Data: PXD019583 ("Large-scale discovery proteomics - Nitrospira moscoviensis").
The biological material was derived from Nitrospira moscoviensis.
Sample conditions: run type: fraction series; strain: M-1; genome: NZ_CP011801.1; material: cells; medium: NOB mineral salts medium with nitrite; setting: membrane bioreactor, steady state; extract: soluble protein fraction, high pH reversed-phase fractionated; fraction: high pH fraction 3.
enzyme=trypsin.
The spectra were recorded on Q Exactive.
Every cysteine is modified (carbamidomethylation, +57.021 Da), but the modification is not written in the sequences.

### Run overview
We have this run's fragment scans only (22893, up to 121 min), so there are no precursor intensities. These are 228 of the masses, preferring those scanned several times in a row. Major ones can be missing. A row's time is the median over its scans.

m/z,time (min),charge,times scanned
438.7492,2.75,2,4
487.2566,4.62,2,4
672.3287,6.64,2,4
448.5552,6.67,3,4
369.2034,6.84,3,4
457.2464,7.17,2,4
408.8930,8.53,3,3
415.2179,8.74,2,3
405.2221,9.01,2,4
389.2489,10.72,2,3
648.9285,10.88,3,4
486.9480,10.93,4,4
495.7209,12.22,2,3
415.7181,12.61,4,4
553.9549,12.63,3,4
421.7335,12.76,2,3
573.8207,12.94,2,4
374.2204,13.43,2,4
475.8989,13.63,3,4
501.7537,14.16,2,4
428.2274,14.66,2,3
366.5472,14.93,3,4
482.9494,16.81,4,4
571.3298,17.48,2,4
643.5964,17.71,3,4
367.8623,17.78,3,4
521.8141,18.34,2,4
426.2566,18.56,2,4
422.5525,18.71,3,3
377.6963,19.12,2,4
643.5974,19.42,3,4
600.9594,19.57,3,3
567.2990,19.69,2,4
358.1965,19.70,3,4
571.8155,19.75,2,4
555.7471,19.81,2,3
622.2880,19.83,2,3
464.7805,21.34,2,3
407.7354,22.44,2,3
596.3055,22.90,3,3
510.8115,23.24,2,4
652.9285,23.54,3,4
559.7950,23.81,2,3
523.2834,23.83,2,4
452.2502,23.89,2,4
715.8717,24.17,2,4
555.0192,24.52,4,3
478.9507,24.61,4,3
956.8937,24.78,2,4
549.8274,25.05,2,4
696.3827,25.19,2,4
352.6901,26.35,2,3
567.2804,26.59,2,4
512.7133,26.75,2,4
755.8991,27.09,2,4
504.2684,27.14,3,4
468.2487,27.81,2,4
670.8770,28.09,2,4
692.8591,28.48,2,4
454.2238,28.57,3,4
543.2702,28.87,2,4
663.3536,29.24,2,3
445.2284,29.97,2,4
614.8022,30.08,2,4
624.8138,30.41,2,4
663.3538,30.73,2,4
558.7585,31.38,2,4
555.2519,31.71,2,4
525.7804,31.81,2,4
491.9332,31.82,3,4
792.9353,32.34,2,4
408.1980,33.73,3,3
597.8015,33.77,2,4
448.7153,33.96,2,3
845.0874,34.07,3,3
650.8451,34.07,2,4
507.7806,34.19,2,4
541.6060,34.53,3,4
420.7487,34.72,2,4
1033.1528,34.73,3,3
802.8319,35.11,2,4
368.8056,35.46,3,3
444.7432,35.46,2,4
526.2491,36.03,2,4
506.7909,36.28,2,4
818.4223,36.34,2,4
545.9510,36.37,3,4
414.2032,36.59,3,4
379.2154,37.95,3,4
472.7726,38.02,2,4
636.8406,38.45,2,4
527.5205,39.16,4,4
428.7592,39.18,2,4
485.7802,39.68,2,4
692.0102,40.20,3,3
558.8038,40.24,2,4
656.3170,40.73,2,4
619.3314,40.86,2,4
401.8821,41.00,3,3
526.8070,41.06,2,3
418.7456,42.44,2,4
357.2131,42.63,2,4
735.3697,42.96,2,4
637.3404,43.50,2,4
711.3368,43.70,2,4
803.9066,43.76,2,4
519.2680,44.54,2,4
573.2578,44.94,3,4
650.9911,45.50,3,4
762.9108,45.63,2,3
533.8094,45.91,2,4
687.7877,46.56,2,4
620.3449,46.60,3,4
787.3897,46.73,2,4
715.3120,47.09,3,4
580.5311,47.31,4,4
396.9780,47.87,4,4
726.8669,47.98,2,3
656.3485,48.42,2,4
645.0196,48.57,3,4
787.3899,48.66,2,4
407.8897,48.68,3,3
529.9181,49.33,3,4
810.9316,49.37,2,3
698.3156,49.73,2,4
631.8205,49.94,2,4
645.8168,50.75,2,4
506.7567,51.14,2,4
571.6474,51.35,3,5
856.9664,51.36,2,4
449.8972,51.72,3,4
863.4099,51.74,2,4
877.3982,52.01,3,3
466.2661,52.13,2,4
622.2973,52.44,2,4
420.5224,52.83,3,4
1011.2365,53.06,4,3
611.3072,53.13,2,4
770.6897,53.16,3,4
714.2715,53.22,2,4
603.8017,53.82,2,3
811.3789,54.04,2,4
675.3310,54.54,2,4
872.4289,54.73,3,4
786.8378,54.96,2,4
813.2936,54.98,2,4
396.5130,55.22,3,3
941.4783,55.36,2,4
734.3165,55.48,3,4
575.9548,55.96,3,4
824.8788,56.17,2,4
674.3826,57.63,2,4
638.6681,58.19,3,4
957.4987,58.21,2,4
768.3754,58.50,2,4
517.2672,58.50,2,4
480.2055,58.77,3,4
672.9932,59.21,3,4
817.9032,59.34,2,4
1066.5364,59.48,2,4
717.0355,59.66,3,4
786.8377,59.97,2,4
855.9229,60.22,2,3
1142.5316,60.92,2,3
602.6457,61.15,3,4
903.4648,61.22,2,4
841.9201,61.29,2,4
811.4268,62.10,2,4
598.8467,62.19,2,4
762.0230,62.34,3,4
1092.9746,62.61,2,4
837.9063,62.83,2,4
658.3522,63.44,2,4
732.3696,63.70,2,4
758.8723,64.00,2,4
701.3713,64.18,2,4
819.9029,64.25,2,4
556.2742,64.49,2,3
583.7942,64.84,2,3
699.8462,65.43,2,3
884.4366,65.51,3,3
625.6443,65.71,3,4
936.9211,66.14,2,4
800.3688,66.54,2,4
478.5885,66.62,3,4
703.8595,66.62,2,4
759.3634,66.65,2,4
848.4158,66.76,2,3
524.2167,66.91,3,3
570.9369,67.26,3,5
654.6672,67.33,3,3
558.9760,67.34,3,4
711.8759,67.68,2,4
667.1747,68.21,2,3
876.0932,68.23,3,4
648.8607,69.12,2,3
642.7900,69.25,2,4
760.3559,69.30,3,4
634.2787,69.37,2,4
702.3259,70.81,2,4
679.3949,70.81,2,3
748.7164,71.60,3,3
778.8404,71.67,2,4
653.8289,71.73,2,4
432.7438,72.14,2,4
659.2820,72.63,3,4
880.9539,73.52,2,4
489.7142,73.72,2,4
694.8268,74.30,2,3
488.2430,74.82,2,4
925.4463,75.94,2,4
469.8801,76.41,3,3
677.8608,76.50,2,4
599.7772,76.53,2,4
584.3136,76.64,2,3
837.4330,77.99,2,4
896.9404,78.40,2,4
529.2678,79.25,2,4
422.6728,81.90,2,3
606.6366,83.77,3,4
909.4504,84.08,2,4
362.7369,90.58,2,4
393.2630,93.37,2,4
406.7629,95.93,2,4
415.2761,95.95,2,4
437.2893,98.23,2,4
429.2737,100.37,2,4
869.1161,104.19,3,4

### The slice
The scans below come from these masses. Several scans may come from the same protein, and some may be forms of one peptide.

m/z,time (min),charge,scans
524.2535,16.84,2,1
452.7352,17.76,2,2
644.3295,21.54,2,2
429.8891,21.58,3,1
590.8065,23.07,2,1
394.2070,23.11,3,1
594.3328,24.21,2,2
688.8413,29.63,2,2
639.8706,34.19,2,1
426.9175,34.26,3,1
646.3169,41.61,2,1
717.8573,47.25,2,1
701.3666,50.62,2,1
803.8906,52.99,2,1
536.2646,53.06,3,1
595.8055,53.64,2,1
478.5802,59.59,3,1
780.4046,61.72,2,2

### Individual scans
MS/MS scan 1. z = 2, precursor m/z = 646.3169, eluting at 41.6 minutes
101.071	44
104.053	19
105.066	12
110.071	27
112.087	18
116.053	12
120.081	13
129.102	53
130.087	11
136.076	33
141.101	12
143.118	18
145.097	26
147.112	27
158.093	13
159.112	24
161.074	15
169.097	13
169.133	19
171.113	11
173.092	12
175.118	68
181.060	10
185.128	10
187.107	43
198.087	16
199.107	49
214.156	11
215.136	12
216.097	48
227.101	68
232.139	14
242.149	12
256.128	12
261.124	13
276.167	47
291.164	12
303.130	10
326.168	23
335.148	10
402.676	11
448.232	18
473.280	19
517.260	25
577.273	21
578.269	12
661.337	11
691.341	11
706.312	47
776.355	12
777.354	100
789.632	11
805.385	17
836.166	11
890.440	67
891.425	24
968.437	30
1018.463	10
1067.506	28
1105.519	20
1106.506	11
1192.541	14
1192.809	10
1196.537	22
Fragment assignments:
mz,ion
175.118,y1
335.148,y2
448.232,y3
577.273,y4
706.312,y5
777.354,y6
890.440,y7
1105.519,y9
1192.541,y10
187.107,b2
158.093,y1-NH3
169.097,b2-H2O
256.128,b3-H2O
159.112,a2
303.130,int(SSQ)
101.071,immonium Q
112.087,immonium R-NH3
Best match: VSSQLAEEICR
Confidence: 0.99
Other contenders: n/a
From: Type 2 DNA topoisomerase 6 subunit B (top6B, A0A0K2GCK6)

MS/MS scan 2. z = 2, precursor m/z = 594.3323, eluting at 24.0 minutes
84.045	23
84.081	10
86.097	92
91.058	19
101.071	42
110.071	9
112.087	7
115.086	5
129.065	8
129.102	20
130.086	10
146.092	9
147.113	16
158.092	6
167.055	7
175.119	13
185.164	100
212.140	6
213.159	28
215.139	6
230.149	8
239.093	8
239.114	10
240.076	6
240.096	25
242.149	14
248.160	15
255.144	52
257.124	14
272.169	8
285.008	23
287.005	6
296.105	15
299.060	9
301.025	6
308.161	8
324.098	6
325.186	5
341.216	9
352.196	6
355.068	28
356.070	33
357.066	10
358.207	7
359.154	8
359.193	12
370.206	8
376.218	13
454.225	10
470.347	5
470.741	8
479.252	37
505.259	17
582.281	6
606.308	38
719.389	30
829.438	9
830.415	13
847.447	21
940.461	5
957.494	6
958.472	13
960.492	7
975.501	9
Fragment assignments:
mz,ion
147.113,y1
248.160,y2
376.218,y3
505.259,y4
606.308,y5
719.389,y6
847.447,y7
975.501,y8
213.159,b2
341.216,b3
129.102,y1-H2O
130.086,y1-NH3
230.149,y2-H2O
358.207,y3-H2O
359.193,y3-NH3
829.438,y7-H2O
830.415,y7-NH3
957.494,y8-H2O
958.472,y8-NH3
479.252,y8-H2O++
185.164,a2
215.139,int(IT)
242.149,int(IQ)
257.124,int(QQ)
359.154,int(TEQ)
370.206,int(IQQ)
84.045,immonium E-H2O
84.081,immonium K-NH3
86.097,immonium L/I
101.071,immonium Q
Best match: VIQQITEQTK
Confidence: 0.99
Other contenders: n/a
From: Iron-sulfur cluster carrier protein (NITMOv2_0339, A0A0K2G844)

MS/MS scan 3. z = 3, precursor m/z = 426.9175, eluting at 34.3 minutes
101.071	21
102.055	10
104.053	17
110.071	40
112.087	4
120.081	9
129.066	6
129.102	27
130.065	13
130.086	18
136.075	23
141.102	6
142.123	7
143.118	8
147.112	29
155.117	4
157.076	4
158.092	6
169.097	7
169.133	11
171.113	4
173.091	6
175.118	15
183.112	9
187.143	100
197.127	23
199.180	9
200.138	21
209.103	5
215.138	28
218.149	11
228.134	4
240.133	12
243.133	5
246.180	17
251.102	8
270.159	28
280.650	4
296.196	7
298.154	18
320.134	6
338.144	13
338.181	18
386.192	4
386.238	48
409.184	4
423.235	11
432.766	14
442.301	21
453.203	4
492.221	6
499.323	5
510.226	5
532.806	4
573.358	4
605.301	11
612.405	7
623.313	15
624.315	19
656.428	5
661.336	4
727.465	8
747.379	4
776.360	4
Fragment assignments:
mz,ion
147.112,y1
246.180,y2
442.301,y4
656.428,y6
727.465,y7
432.766,y8++
532.806,y10++
215.138,b2
623.313,b6
129.102,y1-H2O
130.086,y1-NH3
197.127,b2-H2O
605.301,b6-H2O
187.143,a2
296.196,int(PVV)
320.134,int(AEH-H2O)
338.144,int(AEH)
409.184,int(AEHA)
423.235,int(HATI)
102.055,immonium E
110.071,immonium H
Best match: TIAEHATIPVVK
Confidence: 0.99
Other contenders: n/a
From: Gamma-glutamyl phosphate reductase (proA, A0A0K2GFW8)

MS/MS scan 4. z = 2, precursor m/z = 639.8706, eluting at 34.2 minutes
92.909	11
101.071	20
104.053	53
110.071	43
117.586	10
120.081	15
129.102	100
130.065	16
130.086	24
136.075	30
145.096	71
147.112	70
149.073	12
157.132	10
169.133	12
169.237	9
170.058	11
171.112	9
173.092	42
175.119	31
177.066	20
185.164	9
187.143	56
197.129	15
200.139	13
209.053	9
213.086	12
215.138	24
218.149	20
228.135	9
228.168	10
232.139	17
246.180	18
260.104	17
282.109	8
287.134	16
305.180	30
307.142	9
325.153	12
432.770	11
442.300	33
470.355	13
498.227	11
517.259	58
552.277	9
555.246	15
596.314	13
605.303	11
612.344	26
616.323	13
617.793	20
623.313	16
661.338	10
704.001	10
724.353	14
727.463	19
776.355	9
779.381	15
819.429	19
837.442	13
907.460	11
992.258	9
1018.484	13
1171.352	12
The same neutral mass as scan 3, at another charge and at about the same time. The peaks in common include scan 3's b2, b6, y1, y2, y4, y7 and y8++.
Fragment assignments:
mz,ion
147.112,y1
246.180,y2
442.300,y4
727.463,y7
432.770,y8++
215.138,b2
552.277,b5
623.313,b6
724.353,b7
837.442,b8
129.102,y1-H2O
130.086,y1-NH3
228.168,y2-H2O
197.129,b2-H2O
605.303,b6-H2O
819.429,b8-H2O
187.143,a2
110.071,immonium H
Best match: TIAEHATIPVVK
Confidence: 0.99
Other contenders: n/a
From: Gamma-glutamyl phosphate reductase (proA, A0A0K2GFW8)

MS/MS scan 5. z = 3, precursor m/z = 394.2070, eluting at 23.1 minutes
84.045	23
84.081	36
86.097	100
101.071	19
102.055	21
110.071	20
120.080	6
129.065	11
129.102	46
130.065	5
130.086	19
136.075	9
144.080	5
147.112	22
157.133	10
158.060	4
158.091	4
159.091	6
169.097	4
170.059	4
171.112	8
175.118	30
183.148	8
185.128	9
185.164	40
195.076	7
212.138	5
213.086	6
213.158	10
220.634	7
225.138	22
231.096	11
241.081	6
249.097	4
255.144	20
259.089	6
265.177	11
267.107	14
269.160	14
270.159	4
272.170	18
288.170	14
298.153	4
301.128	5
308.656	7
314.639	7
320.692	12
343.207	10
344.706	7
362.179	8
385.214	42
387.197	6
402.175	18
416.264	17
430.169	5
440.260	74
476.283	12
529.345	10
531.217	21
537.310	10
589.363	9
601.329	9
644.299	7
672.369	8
Fragment assignments:
mz,ion
175.118,y1
272.170,y2
343.207,y3
440.260,y4
220.634,y4++
537.310,y5
269.160,y5++
402.175,b3
531.217,b4
644.299,b5
158.091,y1-NH3
255.144,y2-NH3
430.169,int(YHE)
84.045,immonium E-H2O
86.097,immonium L/I
102.055,immonium E
110.071,immonium H
136.075,immonium Y
Best match: TYHELPPAPR
Confidence: 0.99
Other contenders: n/a
From: Type 2 DNA topoisomerase 6 subunit B (top6B, A0A0K2GCK6)

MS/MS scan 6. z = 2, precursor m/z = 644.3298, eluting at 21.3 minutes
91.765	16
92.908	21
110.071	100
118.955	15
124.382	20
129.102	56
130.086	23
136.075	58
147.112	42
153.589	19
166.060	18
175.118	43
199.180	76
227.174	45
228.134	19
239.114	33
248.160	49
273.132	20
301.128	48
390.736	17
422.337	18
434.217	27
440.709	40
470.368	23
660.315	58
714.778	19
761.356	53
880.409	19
Fragment assignments:
mz,ion
147.112,y1
248.160,y2
434.217,y4
660.315,y6
761.356,y7
227.174,b2
129.102,y1-H2O
130.086,y1-NH3
273.132,y5-H2O++
880.409,y8-H2O
440.709,y8-H2O++
199.180,a2
239.114,int(HT)
301.128,int(YH)
110.071,immonium H
136.075,immonium Y
Best match: LIYHTPEGETK
Confidence: 0.99
Other contenders: n/a
From: Type 2 DNA topoisomerase 6 subunit B (top6B, A0A0K2GCK6)

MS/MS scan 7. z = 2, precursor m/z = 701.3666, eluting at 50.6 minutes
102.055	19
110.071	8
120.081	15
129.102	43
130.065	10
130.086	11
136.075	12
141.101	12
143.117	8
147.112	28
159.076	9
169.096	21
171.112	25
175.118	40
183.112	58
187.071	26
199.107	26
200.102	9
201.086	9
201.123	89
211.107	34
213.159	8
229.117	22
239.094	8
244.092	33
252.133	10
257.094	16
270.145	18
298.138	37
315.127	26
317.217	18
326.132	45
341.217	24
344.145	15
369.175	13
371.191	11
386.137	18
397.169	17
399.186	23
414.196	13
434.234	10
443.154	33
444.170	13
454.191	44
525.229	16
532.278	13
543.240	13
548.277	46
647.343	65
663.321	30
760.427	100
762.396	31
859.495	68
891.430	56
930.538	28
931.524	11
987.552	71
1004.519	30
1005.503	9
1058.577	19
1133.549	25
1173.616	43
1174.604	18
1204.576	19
Fragment assignments:
mz,ion
175.118,y1
434.234,y4
548.277,y5
647.343,y6
760.427,y7
859.495,y8
930.538,y9
987.552,y10
1173.616,y12
229.117,b2
344.145,b3
543.240,b6
211.107,b2-H2O
326.132,b3-H2O
397.169,b4-H2O
454.191,b5-H2O
525.229,b6-H2O
102.055,a1
201.123,a2
143.117,int(AV-CO)
159.076,int(AS)
171.112,int(AV)
187.071,int(DA)
200.102,int(AGA)
213.159,int(VL)
244.092,int(DAG)
315.127,int(DAGA)
341.217,int(GAVL)
Best match: EVDAGAVLVNASTR
Confidence: 0.99
Other contenders: n/a
From: Gamma-glutamyl phosphate reductase (proA, A0A0K2GFW8)
Probable second peptide in the scan: TPAEIEVMAQASR/2 at m/z 701.85, with b2 199.107, b3 270.145, b4 399.186, y5 532.278, y6 663.321, y8 891.430, y9 1004.519

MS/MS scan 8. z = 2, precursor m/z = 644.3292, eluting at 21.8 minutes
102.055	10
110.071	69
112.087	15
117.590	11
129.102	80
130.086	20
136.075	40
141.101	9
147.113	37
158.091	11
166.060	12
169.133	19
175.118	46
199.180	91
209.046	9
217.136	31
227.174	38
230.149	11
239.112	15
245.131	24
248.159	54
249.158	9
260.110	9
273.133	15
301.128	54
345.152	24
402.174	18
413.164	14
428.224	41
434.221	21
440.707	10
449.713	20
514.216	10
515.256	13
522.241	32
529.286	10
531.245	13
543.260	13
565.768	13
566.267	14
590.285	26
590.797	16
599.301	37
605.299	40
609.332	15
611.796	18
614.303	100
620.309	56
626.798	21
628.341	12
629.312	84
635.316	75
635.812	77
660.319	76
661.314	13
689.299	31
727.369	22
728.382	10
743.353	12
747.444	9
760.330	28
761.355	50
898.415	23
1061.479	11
The same precursor as scan 6 and at about the same time. The peaks in common include that scan's b2, y1, y2, y4, y6 and y7.
Fragment assignments:
mz,ion
147.113,y1
248.159,y2
434.221,y4
660.319,y6
761.355,y7
898.415,y8
449.713,y8++
1061.479,y9
531.245,y9++
227.174,b2
628.341,b5
129.102,y1-H2O
130.086,y1-NH3
230.149,y2-H2O
273.133,y5-H2O++
743.353,y7-H2O
440.707,y8-H2O++
522.241,y9-H2O++
199.180,a2
635.316,precursor-H2O++
635.812,precursor-NH3++
239.112,int(HT)
301.128,int(YH)
402.174,int(YHT)
413.164,int(PEGE)
515.256,int(IYHT)
102.055,immonium E
110.071,immonium H
136.075,immonium Y
Best match: LIYHTPEGETK
Confidence: 0.99
Other contenders: n/a
From: Type 2 DNA topoisomerase 6 subunit B (top6B, A0A0K2GCK6)

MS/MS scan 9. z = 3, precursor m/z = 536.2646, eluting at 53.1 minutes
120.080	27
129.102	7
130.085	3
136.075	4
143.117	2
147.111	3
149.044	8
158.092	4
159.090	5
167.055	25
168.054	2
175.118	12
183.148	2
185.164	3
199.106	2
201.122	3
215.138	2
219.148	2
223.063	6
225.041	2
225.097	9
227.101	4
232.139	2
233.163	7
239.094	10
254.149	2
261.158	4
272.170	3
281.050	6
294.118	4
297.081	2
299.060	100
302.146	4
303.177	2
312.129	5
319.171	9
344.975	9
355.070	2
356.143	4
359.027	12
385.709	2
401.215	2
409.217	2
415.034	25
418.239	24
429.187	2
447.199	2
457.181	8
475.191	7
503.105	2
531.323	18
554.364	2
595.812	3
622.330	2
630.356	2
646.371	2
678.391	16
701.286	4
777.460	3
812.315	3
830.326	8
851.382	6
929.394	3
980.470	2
Fragment assignments:
mz,ion
175.118,y1
232.139,y2
319.171,y3
418.239,y4
531.323,y5
678.391,y6
777.460,y7
225.097,b2
312.129,b3
475.191,b4
701.286,b6
830.326,b7
929.394,b8
158.092,y1-NH3
302.146,y3-NH3
401.215,y4-NH3
294.118,b3-H2O
457.181,b4-H2O
812.315,b7-H2O
447.199,a4
356.143,int(PEE)
120.080,immonium F
136.075,immonium Y
Best match: SHSYPEEVFIVSGR
Confidence: 0.99
Other contenders: n/a
From: ChrR-like cupin domain-containing protein (NITMOv2_2323, A0A0K2GCR3)

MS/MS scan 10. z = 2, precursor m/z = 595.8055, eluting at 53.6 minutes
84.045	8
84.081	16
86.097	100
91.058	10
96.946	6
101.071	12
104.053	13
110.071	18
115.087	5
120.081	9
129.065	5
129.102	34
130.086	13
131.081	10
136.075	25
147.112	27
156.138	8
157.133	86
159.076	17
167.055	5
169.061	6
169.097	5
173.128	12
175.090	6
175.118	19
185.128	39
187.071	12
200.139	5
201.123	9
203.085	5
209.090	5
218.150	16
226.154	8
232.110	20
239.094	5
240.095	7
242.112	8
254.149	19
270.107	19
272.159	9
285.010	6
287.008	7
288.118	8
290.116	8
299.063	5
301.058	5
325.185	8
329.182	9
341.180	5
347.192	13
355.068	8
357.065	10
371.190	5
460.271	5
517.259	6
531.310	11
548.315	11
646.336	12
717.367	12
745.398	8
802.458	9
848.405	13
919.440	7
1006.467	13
Fragment assignments:
mz,ion
147.112,y1
218.150,y2
347.192,y3
460.271,y4
531.310,y5
646.336,y6
717.367,y7
848.405,y8
919.440,y9
1006.467,y10
185.128,b2
272.159,b3
129.102,y1-H2O
130.086,y1-NH3
200.139,y2-H2O
201.123,y2-NH3
329.182,y3-H2O
254.149,b3-H2O
325.185,b4-H2O
157.133,a2
131.081,int(SA-CO)
159.076,int(SA)
175.090,int(AM-CO)
187.071,int(AD)
203.085,int(AM)
290.116,int(SAM)
371.190,int(ADAL)
84.045,immonium E-H2O
84.081,immonium K-NH3
86.097,immonium L/I
104.053,immonium M
Best match: ALSAMADALEAK
Confidence: 0.99
Other contenders: n/a
From: Gamma-glutamyl phosphate reductase (proA, A0A0K2GFW8)

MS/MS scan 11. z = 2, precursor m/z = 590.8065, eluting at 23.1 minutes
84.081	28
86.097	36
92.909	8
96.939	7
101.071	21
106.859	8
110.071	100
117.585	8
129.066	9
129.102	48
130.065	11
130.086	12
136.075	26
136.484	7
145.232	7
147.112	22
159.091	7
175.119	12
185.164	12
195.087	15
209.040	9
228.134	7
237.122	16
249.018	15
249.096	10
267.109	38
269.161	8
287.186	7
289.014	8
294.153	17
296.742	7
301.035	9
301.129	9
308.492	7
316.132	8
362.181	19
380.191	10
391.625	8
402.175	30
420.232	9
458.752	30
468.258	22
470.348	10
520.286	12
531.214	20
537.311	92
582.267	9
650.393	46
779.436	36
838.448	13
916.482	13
The same neutral mass as scan 5, in a different charge state and at about the same time. The peaks in common include scan 5's b3, b4, y1, y5 and y5++.
Fragment assignments:
mz,ion
175.119,y1
537.311,y5
269.161,y5++
650.393,y6
779.436,y7
916.482,y8
458.752,y8++
402.175,b3
531.214,b4
520.286,y5-NH3
362.181,b6-H2O++
237.122,a2
249.096,int(HE-H2O)
267.109,int(HE)
301.129,int(YH)
380.191,int(HEL)
86.097,immonium L/I
110.071,immonium H
136.075,immonium Y
Best match: TYHELPPAPR
Confidence: 0.99
Other contenders: n/a
From: Type 2 DNA topoisomerase 6 subunit B (top6B, A0A0K2GCK6)

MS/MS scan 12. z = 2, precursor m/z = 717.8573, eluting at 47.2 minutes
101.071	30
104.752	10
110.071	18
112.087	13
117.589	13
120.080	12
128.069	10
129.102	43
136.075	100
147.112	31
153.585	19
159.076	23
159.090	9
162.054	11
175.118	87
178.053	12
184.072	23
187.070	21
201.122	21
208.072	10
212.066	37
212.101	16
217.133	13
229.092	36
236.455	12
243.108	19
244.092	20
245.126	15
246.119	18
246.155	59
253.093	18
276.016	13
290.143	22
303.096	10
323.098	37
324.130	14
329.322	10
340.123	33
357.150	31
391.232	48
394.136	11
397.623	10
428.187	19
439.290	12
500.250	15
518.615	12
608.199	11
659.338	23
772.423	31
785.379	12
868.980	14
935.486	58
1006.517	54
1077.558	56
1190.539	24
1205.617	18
Fragment assignments:
mz,ion
175.118,y1
290.143,y2
659.338,y5
772.423,y6
935.486,y7
1006.517,y8
1077.558,y9
1205.617,y10
229.092,b2
357.150,b3
428.187,b4
212.066,b2-NH3
340.123,b3-NH3
243.108,int(NQ)
101.071,immonium Q
112.087,immonium R-NH3
136.075,immonium Y
Best match: NNQAAYLQQLDR at M+1
Confidence: 0.99
Other contenders: n/a
From: Putative Manganese transport system, periplasmic binding component (NITMOv2_0310, A0A0K2G717)

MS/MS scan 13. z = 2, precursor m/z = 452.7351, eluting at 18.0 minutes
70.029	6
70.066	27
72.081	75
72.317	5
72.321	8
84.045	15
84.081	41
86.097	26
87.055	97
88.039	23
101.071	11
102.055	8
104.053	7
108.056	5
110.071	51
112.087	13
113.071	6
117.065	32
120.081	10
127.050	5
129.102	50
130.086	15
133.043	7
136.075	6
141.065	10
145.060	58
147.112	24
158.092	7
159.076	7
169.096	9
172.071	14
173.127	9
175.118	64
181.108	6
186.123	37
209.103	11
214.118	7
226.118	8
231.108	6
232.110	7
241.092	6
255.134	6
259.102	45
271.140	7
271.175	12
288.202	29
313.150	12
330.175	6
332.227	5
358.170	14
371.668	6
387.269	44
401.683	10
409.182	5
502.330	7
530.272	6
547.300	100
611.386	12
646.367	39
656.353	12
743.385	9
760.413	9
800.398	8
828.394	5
Fragment assignments:
mz,ion
175.118,y1
288.202,y2
387.269,y3
547.300,y4
646.367,y5
760.413,y6
145.060,b2
259.102,b3
358.170,b4
158.092,y1-NH3
271.175,y2-NH3
530.272,y4-NH3
743.385,y6-NH3
800.398,y7-NH3
127.050,b2-H2O
241.092,b3-H2O
117.065,a2
231.108,a3
330.175,a4
172.071,int(GN)
186.123,int(NV-CO)
214.118,int(NV)
271.140,int(GNV)
72.081,immonium V
86.097,immonium L/I
87.055,immonium N
112.087,immonium R-NH3
133.043,immonium C(cam)
Best match: SGNVCVLR
Confidence: 0.99
Other contenders: n/a
From: Gamma-glutamyl phosphate reductase (proA, A0A0K2GFW8)

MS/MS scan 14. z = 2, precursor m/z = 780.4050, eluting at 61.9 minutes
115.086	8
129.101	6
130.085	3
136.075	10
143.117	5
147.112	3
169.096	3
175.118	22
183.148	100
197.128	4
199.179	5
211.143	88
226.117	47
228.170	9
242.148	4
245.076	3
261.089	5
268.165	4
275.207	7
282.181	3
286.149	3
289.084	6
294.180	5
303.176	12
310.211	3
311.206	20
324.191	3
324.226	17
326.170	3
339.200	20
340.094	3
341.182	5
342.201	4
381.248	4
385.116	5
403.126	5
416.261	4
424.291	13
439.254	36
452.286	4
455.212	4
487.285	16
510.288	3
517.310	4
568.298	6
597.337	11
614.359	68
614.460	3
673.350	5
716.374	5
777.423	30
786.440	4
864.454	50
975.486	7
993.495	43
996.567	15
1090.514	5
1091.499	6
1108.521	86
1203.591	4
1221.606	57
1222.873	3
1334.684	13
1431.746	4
Fragment assignments:
mz,ion
175.118,y1
303.176,y2
416.261,y3
517.310,y4
614.359,y5
777.423,y6
864.454,y7
993.495,y8
1108.521,y9
1221.606,y10
1334.684,y11
1431.746,y12
716.374,y12++
226.117,b3
339.200,b4
452.286,b5
286.149,y2-NH3
597.337,y5-NH3
975.486,y8-H2O
1090.514,y9-H2O
1091.499,y9-NH3
1203.591,y10-H2O
311.206,a4
424.291,a5
169.096,int(AP)
183.148,int(PL-CO)
211.143,int(PL)
242.148,int(IQ)
245.076,int(DE)
282.181,int(APL)
324.226,int(PLL)
342.201,int(LLD)
439.254,int(PLLD)
568.298,int(PLLDE)
136.075,immonium Y
Best match: GAPLLDESYPTIQR
Confidence: 0.99
Other contenders: n/a
From: Iron-sulfur cluster carrier protein (NITMOv2_0339, A0A0K2G844)

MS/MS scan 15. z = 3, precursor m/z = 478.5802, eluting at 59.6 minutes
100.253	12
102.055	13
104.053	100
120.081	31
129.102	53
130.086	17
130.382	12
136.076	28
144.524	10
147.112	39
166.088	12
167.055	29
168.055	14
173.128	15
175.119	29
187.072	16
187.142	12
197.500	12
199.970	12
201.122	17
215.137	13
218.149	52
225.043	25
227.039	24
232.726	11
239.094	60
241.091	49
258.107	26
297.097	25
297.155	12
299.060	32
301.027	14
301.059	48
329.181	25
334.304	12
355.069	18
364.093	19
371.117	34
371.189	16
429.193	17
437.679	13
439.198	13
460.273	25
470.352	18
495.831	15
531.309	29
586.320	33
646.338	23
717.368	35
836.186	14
Against scan 10, the neutral mass is about 243.12 Da heavier. The peaks in common include scan 10's y1, y2, y4, y5 and y6.
Fragment assignments:
mz,ion
147.112,y1
218.149,y2
460.273,y4
531.309,y5
646.338,y6
586.320,b6
129.102,y1-H2O
130.086,y1-NH3
201.122,y2-NH3
329.181,y3-H2O
297.155,b3-H2O
717.368,precursor++
258.107,int(ADA)
371.189,int(ADAL)
429.193,int(DALE)
102.055,immonium E
104.053,immonium M
Best match: DKALSAMADALEAK
Confidence: 0.99
Other contenders: n/a
From: Gamma-glutamyl phosphate reductase (proA, A0A0K2GFW8)

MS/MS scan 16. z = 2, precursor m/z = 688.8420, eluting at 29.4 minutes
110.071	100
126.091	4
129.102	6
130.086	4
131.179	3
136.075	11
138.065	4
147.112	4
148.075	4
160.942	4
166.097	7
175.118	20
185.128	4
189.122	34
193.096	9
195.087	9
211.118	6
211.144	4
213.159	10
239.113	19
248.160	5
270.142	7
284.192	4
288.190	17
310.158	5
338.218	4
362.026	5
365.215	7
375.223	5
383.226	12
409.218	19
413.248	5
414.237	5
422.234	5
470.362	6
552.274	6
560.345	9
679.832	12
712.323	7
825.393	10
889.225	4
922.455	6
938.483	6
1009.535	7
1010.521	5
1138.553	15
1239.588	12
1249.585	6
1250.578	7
Fragment assignments:
mz,ion
175.118,y1
409.218,y3
712.323,y6
938.483,y8
1009.535,y9
239.113,b2
552.274,b5
211.118,a2
679.832,precursor-H2O++
185.128,int(AI)
110.071,immonium H
136.075,immonium Y
Best match: HTEAIITSDYAR
Confidence: 0.99
Other contenders: n/a
From: Gamma-glutamyl phosphate reductase (proA, A0A0K2GFW8)

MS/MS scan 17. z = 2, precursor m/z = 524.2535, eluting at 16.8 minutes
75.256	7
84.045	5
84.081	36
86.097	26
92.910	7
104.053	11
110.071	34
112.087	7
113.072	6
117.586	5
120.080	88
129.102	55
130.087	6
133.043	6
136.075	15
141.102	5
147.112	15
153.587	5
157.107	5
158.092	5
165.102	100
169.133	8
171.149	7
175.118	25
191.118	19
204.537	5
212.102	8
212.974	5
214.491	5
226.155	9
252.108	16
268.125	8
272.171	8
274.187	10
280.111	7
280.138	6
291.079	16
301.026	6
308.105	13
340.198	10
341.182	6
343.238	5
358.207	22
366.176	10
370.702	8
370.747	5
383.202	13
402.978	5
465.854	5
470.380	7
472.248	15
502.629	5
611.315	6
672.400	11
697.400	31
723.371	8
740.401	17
Fragment assignments: none made
Best match: unassigned

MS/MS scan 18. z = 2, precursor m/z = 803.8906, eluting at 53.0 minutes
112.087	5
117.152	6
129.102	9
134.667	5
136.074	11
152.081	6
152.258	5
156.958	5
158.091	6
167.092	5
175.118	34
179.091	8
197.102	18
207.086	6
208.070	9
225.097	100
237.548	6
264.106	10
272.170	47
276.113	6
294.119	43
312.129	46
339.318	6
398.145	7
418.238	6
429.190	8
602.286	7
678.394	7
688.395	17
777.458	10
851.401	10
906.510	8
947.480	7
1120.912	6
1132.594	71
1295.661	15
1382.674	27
Same neutral mass as scan 9, at another charge and at about the same time. Recurring here: that scan's b2, b3, y1, y4, y6 and y7.
Fragment assignments:
mz,ion
175.118,y1
418.238,y4
678.394,y6
777.458,y7
906.510,y8
1132.594,y10
1295.661,y11
1382.674,y12
225.097,b2
312.129,b3
158.091,y1-NH3
207.086,b2-H2O
294.119,b3-H2O
197.102,a2
112.087,immonium R-NH3
136.074,immonium Y
Best match: SHSYPEEVFIVSGR
Confidence: 0.99
Other contenders: n/a
From: ChrR-like cupin domain-containing protein (NITMOv2_2323, A0A0K2GCR3)

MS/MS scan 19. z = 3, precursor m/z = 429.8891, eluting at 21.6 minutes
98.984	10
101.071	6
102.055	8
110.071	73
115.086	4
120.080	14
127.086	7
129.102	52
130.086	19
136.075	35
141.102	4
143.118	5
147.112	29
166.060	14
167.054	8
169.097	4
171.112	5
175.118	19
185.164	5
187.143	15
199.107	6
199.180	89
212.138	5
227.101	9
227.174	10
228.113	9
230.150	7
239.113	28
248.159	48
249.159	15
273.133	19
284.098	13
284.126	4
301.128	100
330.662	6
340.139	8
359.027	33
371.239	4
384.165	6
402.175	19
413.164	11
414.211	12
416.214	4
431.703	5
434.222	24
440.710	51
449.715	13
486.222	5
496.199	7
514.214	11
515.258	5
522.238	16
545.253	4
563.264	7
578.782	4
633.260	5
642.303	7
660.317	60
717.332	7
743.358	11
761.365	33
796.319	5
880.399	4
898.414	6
Same neutral mass as scan 6, at another charge and at about the same time. Recurring here: scan 6's b2, y1, y2, y4, y6 and y7.
Fragment assignments:
mz,ion
147.112,y1
248.159,y2
434.222,y4
563.264,y5
660.317,y6
330.662,y6++
761.365,y7
898.414,y8
449.715,y8++
227.174,b2
129.102,y1-H2O
130.086,y1-NH3
230.150,y2-H2O
416.214,y4-H2O
545.253,y5-H2O
273.133,y5-H2O++
642.303,y6-H2O
743.358,y7-H2O
440.710,y8-H2O++
522.238,y9-H2O++
578.782,y10-H2O++
199.180,a2
171.112,int(TP-CO)
199.107,int(TP)
227.101,int(PE)
239.113,int(HT)
301.128,int(YH)
384.165,int(YHT-H2O)
402.175,int(YHT)
413.164,int(PEGE)
414.211,int(IYH)
514.214,int(PEGET)
515.258,int(IYHT)
102.055,immonium E
110.071,immonium H
136.075,immonium Y
Best match: LIYHTPEGETK
Confidence: 0.99
Other contenders: n/a
From: Type 2 DNA topoisomerase 6 subunit B (top6B, A0A0K2GCK6)

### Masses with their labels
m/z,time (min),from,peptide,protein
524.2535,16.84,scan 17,unassigned,-
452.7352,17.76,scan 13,SGNVCVLR,proA
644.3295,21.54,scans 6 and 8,LIYHTPEGETK,top6B
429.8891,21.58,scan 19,LIYHTPEGETK,top6B
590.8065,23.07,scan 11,TYHELPPAPR,top6B
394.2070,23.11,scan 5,TYHELPPAPR,top6B
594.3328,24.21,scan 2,VIQQITEQTK,Iron-sulfur cluster carrier protein (A0A0K2G844)
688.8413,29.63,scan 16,HTEAIITSDYAR,proA
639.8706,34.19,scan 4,TIAEHATIPVVK,proA
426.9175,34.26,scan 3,TIAEHATIPVVK,proA
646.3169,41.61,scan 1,VSSQLAEEICR,top6B
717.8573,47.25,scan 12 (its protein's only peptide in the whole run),NNQAAYLQQLDR at M+1,"Putative Manganese transport system, periplasmic binding component (A0A0K2G717) (rests on one peptide)"
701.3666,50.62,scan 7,EVDAGAVLVNASTR,proA
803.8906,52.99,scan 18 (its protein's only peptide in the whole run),SHSYPEEVFIVSGR,ChrR-like cupin domain-containing protein (A0A0K2GCR3) (rests on one peptide)
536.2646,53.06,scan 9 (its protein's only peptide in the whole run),SHSYPEEVFIVSGR,ChrR-like cupin domain-containing protein (A0A0K2GCR3) (rests on one peptide)
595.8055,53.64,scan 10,ALSAMADALEAK,proA
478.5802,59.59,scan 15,DKALSAMADALEAK,proA
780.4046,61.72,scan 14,GAPLLDESYPTIQR,Iron-sulfur cluster carrier protein (A0A0K2G844)

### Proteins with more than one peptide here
- Scans 1, 5, 6, 8, 11 and 19: 3 peptides of Type 2 DNA topoisomerase 6 subunit B (top6B, A0A0K2GCK6). These scans cover residues 251-261, 266-275 and 312-322 of its 681 residues.
- Scans 2 and 14: 2 peptides of Iron-sulfur cluster carrier protein (NITMOv2_0339, A0A0K2G844). These scans cover residues 24-33 and 273-286 of its 308 residues.
- Scans 3, 4, 7, 10, 13, 15 and 16: 6 peptides of Gamma-glutamyl phosphate reductase (proA, A0A0K2GFW8). These scans cover residues 49-62, 160-167, 232-243, 360-371 and 378-391 of its 437 residues.